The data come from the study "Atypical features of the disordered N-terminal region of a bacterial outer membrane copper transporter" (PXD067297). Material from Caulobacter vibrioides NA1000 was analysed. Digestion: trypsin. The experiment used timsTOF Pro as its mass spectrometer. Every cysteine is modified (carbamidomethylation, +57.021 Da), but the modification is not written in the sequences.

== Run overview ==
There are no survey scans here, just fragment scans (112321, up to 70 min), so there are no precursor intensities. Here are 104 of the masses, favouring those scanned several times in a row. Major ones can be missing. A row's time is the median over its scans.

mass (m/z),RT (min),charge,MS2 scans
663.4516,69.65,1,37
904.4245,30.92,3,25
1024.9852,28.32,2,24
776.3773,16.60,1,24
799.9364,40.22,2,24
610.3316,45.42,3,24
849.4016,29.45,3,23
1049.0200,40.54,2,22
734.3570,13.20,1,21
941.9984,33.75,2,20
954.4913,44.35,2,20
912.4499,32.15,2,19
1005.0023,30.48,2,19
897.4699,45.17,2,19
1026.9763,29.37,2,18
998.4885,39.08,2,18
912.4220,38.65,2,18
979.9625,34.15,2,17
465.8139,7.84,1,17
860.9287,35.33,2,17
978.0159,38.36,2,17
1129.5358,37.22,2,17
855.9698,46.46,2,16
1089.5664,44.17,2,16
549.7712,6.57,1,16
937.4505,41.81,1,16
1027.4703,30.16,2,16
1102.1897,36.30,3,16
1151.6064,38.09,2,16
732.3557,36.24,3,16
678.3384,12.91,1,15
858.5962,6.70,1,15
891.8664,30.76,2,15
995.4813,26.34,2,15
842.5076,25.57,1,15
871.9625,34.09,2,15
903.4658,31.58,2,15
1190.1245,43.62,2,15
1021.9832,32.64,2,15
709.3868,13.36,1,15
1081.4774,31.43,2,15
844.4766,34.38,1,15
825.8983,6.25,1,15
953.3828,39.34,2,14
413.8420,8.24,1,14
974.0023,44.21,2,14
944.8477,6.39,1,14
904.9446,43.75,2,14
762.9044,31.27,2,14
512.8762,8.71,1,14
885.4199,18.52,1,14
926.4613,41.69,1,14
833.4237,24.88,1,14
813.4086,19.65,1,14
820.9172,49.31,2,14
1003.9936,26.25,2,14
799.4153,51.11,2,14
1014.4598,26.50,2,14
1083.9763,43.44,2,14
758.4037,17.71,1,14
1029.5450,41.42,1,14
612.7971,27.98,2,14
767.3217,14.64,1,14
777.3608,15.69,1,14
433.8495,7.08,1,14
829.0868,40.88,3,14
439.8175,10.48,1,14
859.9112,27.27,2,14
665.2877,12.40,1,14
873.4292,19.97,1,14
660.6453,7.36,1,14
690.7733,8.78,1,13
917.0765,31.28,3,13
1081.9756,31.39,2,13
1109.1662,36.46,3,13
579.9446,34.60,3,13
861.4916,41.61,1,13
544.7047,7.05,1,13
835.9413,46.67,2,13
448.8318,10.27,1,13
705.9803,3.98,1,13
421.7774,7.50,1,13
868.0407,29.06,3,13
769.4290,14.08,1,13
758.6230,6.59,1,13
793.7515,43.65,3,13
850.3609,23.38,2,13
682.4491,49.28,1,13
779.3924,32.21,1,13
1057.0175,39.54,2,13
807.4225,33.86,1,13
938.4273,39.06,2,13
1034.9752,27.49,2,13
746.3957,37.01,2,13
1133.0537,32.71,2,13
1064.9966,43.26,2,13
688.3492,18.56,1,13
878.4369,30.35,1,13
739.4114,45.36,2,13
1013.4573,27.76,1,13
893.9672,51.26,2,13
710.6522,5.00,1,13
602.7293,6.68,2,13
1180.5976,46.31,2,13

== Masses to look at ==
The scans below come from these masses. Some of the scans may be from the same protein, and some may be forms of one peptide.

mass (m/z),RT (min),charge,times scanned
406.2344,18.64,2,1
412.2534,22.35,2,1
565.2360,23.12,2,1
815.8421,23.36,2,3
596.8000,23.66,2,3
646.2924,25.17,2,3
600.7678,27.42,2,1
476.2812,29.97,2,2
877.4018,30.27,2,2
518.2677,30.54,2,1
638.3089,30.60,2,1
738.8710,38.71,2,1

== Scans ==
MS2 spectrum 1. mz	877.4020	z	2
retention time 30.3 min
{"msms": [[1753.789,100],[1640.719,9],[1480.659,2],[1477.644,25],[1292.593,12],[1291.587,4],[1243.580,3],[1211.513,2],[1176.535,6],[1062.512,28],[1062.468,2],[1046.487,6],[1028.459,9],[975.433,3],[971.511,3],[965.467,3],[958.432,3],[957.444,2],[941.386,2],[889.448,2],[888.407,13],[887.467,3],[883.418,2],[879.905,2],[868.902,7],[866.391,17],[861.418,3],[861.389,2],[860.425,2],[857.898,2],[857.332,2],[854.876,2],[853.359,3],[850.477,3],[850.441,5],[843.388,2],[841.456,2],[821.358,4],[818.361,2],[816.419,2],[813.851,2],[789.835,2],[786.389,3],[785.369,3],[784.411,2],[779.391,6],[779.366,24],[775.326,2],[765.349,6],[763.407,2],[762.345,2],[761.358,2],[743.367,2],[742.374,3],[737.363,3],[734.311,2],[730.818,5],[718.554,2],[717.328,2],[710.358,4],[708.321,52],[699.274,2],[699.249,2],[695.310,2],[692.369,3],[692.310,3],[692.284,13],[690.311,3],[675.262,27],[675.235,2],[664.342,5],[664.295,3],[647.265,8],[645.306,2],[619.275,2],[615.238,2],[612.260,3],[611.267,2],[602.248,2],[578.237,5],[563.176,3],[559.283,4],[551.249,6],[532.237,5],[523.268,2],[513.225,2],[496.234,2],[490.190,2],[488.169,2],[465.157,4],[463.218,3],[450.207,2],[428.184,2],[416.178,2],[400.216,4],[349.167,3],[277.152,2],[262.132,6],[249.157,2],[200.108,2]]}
Peptide call: LYGEDNPVSAPDFSDK (0.99)
From: Zn-dependent protease TldD (CCNA_03522, A0A0H3CDI5)
Matched peaks:
249.16	a2
277.15	b2
349.17	y3
463.22	b4
496.23	y4
578.24	b5
611.27	y5
664.30	a6
675.26	b6-17
690.31	y6-18
692.28	b6
708.32	y6
730.82	y14-17^2
761.36	y7-18
762.35	y7-17
779.37	y7
866.39	y8
868.90	parent-17^2
888.41	b8
957.44	b9-18
958.43	b9-17
965.47	y9
975.43	b9
1028.46	b10-18
1046.49	b10
1062.51	y10
1176.54	y11
1291.59	y12
1477.64	y14
1640.72	y15
1753.79	parent

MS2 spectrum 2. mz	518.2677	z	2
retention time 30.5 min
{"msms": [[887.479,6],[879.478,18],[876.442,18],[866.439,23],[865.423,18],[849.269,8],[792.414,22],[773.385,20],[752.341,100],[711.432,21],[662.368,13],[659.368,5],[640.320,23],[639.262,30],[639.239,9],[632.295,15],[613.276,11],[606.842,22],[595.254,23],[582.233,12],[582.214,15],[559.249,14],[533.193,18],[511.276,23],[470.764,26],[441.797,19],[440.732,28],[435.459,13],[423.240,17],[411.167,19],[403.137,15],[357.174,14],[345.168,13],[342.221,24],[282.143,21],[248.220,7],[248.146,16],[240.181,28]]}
Peptide call: VAILGMGCSK (0.90)
From: Acetyl-CoA acetyltransferase (CCNA_01499, A0A0H3C9J3)
Matched peaks:
582.23	y5
639.26	y6
752.34	y7
865.42	y8

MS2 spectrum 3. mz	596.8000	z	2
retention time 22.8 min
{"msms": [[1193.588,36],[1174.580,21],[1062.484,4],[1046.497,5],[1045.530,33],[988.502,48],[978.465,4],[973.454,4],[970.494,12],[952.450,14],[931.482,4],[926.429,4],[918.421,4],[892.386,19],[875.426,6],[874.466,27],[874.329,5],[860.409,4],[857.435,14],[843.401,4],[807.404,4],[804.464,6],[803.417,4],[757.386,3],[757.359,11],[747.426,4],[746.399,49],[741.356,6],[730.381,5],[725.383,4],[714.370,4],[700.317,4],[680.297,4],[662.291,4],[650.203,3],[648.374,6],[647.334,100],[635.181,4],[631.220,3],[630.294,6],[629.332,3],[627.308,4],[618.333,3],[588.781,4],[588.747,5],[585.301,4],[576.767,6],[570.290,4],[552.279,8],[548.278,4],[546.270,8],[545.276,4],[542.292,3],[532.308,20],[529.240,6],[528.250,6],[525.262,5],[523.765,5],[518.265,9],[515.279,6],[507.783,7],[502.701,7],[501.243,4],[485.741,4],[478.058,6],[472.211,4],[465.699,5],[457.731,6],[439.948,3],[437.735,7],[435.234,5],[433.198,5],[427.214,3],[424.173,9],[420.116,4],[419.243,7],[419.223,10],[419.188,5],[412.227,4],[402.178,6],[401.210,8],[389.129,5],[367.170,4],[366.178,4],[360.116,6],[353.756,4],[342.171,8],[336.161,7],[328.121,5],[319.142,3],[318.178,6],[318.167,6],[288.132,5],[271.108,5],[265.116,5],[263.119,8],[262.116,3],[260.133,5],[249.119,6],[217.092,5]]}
Peptide call: FGGGQVDITNGK (0.99)
From: Zn-dependent protease TldD (CCNA_03522, A0A0H3CDI5)
Matched peaks:
262.12	b3
318.18	y3
319.14	b4
401.21	y4-18
419.22	y4
437.74	y8^2
457.73	y9-17^2
515.28	y5-17
528.25	b6-18
529.24	b6-17
532.31	y5
546.27	b6
629.33	y6-18
647.33	y6
746.40	y7
757.36	b8-17
857.44	y8-17
874.47	y8
875.43	b9
931.48	y9
970.49	y10-18
988.50	y10
1045.53	y11
1046.50	b11

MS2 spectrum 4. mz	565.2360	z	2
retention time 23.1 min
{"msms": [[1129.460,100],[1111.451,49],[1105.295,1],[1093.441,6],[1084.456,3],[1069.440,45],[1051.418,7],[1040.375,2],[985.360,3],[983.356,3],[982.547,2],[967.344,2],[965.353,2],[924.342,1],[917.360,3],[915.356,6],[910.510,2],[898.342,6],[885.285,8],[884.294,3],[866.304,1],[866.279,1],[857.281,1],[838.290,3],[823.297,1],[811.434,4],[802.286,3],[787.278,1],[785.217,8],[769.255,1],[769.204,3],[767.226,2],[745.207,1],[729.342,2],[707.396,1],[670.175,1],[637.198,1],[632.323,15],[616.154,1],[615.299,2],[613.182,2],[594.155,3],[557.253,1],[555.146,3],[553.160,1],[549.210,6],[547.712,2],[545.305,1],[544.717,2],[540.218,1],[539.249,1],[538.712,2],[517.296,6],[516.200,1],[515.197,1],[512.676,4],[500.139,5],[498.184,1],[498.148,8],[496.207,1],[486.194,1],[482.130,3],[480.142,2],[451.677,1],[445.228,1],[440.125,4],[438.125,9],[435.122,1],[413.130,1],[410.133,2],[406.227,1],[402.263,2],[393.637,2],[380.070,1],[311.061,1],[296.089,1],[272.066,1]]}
Peptide call: DVLDGFYDAD (0.45)
From: Acetyl-CoA acetyltransferase (CCNA_01499, A0A0H3C9J3), if the peptide is right
Matched peaks:
802.29	y7
915.36	y8

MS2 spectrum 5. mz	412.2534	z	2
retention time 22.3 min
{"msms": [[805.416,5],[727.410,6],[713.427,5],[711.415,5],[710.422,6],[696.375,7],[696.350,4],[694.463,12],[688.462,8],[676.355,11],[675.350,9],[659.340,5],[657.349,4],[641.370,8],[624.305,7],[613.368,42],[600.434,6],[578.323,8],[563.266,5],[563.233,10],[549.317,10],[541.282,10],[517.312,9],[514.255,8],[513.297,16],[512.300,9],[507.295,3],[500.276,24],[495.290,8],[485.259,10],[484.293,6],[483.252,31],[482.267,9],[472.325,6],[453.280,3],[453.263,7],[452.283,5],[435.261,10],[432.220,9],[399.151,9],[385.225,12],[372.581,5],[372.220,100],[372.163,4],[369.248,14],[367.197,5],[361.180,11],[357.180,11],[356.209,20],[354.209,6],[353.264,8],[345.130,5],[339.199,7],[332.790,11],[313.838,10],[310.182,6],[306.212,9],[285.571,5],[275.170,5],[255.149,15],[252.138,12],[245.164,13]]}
Peptide call: LPLQPAGK (0.99)
From: Uncharacterized protein (CCNA_00076, A0A0H3C5W4)
Matched peaks:
275.17	y3
306.21	b3-18
339.20	internal-PLQ
354.21	y4-18
372.22	y4
435.26	b4-17
452.28	b4
483.25	y5-17
500.28	y5
613.37	y6
710.42	y7

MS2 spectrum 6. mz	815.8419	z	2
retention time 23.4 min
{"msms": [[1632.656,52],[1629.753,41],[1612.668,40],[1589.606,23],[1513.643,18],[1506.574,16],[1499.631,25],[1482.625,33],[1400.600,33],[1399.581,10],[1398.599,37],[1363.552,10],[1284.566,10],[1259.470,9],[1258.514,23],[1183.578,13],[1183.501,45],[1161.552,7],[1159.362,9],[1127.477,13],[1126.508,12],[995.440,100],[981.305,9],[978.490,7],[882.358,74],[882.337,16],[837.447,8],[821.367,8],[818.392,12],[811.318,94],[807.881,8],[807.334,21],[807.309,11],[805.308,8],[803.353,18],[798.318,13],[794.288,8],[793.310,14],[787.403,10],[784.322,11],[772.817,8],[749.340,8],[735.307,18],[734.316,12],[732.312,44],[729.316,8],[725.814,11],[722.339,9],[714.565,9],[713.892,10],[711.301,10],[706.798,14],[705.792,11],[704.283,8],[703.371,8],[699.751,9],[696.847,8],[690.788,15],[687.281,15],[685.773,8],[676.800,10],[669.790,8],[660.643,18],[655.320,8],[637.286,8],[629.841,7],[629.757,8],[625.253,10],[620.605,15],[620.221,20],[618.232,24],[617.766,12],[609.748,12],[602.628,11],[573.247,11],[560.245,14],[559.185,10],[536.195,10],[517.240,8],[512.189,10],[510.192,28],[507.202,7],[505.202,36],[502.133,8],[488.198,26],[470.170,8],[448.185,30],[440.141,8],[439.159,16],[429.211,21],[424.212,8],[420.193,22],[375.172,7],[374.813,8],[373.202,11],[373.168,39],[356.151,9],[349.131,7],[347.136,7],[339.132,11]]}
Peptide call: MTNTGMLAGEHDPQE (0.99)
From: Zn-dependent protease TldD (CCNA_03522, A0A0H3CDI5)
Matched peaks:
347.14	b3
356.15	y3-17
373.17	y3
420.19	a4
439.16	internal-GEHD
448.19	b4
488.20	y4
505.20	b5
618.23	b6-18
625.25	y5
629.76	b12^2
690.79	y13-18^2
732.31	b7-17
749.34	b7
793.31	y7-18
794.29	y7-17
803.35	b8-17
807.33	parent-17^2
811.32	y7
882.36	y8
995.44	y9
1183.50	y11
1258.51	b12
1284.57	y12
1398.60	y13
1482.63	y14-17
1499.63	y14

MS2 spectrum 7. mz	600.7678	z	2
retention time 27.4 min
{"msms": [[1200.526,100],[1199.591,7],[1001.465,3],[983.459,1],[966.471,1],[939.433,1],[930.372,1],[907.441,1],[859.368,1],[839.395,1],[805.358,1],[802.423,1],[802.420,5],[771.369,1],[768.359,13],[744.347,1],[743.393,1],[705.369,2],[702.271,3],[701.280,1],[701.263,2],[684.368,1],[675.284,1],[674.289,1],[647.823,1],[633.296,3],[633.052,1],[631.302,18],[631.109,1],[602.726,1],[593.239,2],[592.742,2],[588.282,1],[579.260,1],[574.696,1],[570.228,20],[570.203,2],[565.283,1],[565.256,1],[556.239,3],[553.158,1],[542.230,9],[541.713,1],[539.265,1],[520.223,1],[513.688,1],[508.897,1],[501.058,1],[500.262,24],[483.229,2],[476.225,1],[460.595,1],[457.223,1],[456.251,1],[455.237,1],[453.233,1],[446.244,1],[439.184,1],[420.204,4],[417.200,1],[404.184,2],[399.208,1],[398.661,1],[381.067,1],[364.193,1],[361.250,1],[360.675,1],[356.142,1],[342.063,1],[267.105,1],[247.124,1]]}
Peptide call: (-17.03)-QSYAHMPMPR (0.90)
From: Zn-dependent protease TldD (CCNA_03522, A0A0H3CDI5)
Matched peaks:
420.20	y7^2
500.26	y4
542.23	a5
570.23	b5
631.30	y5
701.26	b6
768.36	y6
839.40	y7
1200.53	parent

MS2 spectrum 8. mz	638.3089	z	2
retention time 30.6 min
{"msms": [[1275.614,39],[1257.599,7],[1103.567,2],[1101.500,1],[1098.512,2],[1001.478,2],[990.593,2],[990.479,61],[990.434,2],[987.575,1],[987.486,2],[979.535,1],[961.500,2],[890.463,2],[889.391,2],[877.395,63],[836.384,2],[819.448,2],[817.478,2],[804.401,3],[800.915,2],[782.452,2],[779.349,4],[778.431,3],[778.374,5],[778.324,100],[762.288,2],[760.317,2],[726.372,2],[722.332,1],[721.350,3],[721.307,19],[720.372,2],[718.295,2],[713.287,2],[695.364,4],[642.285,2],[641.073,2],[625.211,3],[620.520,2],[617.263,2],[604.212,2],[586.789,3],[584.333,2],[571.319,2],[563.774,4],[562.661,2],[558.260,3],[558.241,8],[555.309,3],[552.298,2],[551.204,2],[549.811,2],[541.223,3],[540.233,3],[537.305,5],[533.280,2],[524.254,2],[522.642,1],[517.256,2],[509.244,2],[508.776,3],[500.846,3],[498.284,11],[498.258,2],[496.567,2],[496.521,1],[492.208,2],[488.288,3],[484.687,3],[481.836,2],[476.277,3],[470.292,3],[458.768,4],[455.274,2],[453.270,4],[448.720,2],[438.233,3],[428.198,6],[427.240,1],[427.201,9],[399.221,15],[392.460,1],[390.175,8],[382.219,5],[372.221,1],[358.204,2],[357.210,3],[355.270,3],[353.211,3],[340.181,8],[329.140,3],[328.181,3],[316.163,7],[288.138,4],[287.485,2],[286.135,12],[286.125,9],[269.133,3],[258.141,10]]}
Peptide call: DGILVGYMHDR (0.99)
From: Zn-dependent protease TldD (CCNA_03522, A0A0H3CDI5)
Matched peaks:
258.14	a3
286.14	b3
399.22	b4
427.20	y3
470.29	a5
498.28	b5
537.31	b6-18
540.23	y4-18
541.22	y4-17
555.31	b6
558.24	y4
721.31	y5
760.32	y6-18
778.32	y6
877.40	y7
990.48	y8
1101.50	b10
1103.57	y9
1275.61	parent

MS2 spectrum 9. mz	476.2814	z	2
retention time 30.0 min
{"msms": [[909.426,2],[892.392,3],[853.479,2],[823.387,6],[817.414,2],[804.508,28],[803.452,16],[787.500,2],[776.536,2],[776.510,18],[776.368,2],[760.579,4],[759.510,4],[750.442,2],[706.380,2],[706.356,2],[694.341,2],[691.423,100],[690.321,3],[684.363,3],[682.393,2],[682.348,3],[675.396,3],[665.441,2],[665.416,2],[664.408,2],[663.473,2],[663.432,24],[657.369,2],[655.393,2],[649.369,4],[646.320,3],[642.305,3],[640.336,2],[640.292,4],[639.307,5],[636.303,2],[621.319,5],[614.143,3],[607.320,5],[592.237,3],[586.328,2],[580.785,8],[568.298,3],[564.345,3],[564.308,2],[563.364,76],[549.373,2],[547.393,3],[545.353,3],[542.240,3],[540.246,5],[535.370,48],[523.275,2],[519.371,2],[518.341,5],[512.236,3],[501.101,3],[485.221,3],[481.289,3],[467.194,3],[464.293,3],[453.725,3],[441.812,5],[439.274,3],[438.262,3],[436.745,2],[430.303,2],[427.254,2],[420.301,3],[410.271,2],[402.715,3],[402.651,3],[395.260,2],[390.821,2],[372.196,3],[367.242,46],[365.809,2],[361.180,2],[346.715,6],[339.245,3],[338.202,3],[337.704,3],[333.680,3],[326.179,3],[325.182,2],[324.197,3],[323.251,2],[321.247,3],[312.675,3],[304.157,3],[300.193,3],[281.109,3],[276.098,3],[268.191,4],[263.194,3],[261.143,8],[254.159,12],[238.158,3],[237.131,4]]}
Peptide call: RPLPVQLE (0.98)
From: PepSY-associated transmembrane protein (CCNA_03155, A0A0H3CCE6)
Matched peaks:
237.13	b2-17
254.16	b2
261.14	y2
337.70	b6-17^2
339.25	a3
367.24	b3
464.29	b4
535.37	a5
545.35	b5-18
563.36	b5
568.30	y5-17
691.42	b6
776.51	a7
804.51	b7

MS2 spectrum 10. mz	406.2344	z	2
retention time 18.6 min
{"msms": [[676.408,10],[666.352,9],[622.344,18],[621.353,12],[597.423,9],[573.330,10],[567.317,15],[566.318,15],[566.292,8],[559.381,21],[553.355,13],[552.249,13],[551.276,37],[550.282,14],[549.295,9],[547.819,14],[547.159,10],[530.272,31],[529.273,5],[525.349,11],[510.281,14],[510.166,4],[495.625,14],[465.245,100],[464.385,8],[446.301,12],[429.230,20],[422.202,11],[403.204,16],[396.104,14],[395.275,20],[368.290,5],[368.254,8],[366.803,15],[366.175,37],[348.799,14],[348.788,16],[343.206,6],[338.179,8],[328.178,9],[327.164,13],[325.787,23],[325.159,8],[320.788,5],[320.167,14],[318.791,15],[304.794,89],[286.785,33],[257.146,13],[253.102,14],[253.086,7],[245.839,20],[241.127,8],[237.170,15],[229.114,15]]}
Peptide call: HDLVTVK (0.95)
From: Acetyl-CoA acetyltransferase (CCNA_01499, A0A0H3C9J3)
Matched peaks:
338.18	a3
366.18	b3
446.30	y4
465.25	b4
559.38	y5
566.29	b5

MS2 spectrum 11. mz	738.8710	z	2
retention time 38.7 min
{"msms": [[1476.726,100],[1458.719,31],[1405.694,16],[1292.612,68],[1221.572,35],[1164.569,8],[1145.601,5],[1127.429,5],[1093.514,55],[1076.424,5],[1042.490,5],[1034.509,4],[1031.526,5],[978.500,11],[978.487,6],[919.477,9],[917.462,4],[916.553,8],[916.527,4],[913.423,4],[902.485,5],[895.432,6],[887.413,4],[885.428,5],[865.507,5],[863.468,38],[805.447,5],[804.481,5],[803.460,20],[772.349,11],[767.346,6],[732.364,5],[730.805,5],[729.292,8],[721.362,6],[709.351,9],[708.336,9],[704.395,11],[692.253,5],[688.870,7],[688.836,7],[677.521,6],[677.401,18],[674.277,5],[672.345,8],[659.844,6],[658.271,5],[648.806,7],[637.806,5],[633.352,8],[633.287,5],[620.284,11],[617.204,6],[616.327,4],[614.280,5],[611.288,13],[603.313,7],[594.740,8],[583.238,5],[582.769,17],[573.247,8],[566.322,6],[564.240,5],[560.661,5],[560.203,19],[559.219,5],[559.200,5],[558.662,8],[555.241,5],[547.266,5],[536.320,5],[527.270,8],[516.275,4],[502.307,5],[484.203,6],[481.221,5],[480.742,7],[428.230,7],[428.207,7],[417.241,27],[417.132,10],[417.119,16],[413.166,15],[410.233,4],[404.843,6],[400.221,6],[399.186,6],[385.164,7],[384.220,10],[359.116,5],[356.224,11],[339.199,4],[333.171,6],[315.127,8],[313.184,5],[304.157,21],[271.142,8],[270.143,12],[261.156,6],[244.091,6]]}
Peptide call: ALAGADDGELFLER (0.99)
From: Zn-dependent protease TldD (CCNA_03522, A0A0H3CDI5)
Matched peaks:
244.09	internal-GAD
304.16	y2
313.18	b4
315.13	internal-AGAD
384.22	b5
400.22	y3-17
417.24	y3
480.74	y8-18^2
547.27	y9^2
582.77	y10^2
611.29	y11^2
614.28	b7
637.81	y12-18^2
677.40	y5
863.47	y7
885.43	a10
895.43	b10-18
913.42	b10
978.49	y8
1042.49	b11-18
1093.51	y9
1164.57	y10
1221.57	y11
1292.61	y12
1405.69	y13
1476.73	parent

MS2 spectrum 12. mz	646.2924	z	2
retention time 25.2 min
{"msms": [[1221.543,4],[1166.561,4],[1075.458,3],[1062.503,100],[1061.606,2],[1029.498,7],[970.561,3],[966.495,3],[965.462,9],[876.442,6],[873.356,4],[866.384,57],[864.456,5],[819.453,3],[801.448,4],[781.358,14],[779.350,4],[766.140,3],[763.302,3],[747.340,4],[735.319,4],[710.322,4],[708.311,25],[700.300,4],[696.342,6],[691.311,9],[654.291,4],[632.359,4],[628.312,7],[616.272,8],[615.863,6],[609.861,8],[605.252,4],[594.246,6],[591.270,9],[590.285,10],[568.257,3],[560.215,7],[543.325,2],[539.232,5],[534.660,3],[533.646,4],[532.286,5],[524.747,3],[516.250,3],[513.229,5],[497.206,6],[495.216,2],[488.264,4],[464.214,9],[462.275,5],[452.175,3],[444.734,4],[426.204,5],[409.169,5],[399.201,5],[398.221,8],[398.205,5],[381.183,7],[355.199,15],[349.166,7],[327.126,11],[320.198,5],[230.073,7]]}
Relative to scan 1, this peptide measures about 462.22 Da lighter. Recurring here: scan 1's y3, y6, y7, y8, y9 and y10.
Peptide call: DNPVSAPDFSDK (0.99)
From: Zn-dependent protease TldD (CCNA_03522, A0A0H3CDI5)
Matched peaks:
230.07	b2
327.13	b3
349.17	y3
381.18	y7-18^2
409.17	b4-17
426.20	b4
495.22	b5-18
513.23	b5
594.25	y5-17
708.31	y6
779.35	y7
866.38	y8
965.46	y9
1062.50	y10

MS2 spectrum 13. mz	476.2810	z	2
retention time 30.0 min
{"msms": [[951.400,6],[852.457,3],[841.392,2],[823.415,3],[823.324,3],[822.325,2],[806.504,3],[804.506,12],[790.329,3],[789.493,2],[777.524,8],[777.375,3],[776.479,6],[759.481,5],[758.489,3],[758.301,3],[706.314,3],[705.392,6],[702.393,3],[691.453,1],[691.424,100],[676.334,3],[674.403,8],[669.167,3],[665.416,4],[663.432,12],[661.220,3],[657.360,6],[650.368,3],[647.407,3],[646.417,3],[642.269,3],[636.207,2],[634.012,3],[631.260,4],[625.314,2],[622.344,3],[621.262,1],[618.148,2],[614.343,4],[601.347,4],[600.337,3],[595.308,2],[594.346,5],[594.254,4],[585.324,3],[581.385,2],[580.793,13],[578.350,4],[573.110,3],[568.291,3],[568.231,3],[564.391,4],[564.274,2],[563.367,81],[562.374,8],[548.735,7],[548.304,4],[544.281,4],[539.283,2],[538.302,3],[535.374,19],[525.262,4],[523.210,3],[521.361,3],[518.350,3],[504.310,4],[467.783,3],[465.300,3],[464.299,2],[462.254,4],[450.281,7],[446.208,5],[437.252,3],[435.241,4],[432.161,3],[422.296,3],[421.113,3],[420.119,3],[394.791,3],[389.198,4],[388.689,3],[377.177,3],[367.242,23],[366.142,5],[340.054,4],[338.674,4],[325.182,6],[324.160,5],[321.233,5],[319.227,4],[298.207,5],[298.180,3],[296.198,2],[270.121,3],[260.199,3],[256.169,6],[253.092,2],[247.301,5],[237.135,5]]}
The same precursor as scan 9 and at about the same time. Recurring here: that scan's b3, b4, b5, b6 and b7.
Peptide call: RPLPVQLE (0.90)
From: PepSY-associated transmembrane protein (CCNA_03155, A0A0H3CCE6)
Matched peaks:
237.14	b2-17
367.24	b3
389.20	y3
464.30	b4
535.37	a5
563.37	b5
568.29	y5-17
585.32	y5
663.43	a6
674.40	b6-17
691.42	b6
804.51	b7

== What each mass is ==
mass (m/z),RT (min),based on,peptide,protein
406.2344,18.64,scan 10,HDLVTVK,Acetyl-CoA acetyltransferase (A0A0H3C9J3)
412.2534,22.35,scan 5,LPLQPAGK,Uncharacterized protein (A0A0H3C5W4)
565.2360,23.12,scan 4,DVLDGFYDAD (only a guess),"Acetyl-CoA acetyltransferase (A0A0H3C9J3), if the peptide is right"
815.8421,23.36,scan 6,MTNTGMLAGEHDPQE,Zn-dependent protease TldD (A0A0H3CDI5)
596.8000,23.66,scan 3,FGGGQVDITNGK,Zn-dependent protease TldD (A0A0H3CDI5)
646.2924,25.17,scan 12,DNPVSAPDFSDK,Zn-dependent protease TldD (A0A0H3CDI5)
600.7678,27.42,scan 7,(-17.03)-QSYAHMPMPR,Zn-dependent protease TldD (A0A0H3CDI5)
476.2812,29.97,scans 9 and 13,RPLPVQLE,PepSY-associated transmembrane protein (A0A0H3CCE6)
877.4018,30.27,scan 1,LYGEDNPVSAPDFSDK,Zn-dependent protease TldD (A0A0H3CDI5)
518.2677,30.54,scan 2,VAILGMGCSK,Acetyl-CoA acetyltransferase (A0A0H3C9J3)
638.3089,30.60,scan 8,DGILVGYMHDR,Zn-dependent protease TldD (A0A0H3CDI5)
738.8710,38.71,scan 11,ALAGADDGELFLER,Zn-dependent protease TldD (A0A0H3CDI5)

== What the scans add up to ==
- Scans 1, 3, 6, 7, 8, 11 and 12: 7 peptides of Zn-dependent protease TldD (CCNA_03522, A0A0H3CDI5). These scans cover residues 30-43, 119-134, 322-332, 349-373 and 387-398 of its 478 residues.
- Scans 2 and 10: 2 peptides of Acetyl-CoA acetyltransferase (CCNA_01499, A0A0H3C9J3). These scans cover residues 9-18 and 237-243 of its 400 residues. Scan 4 may belong here too.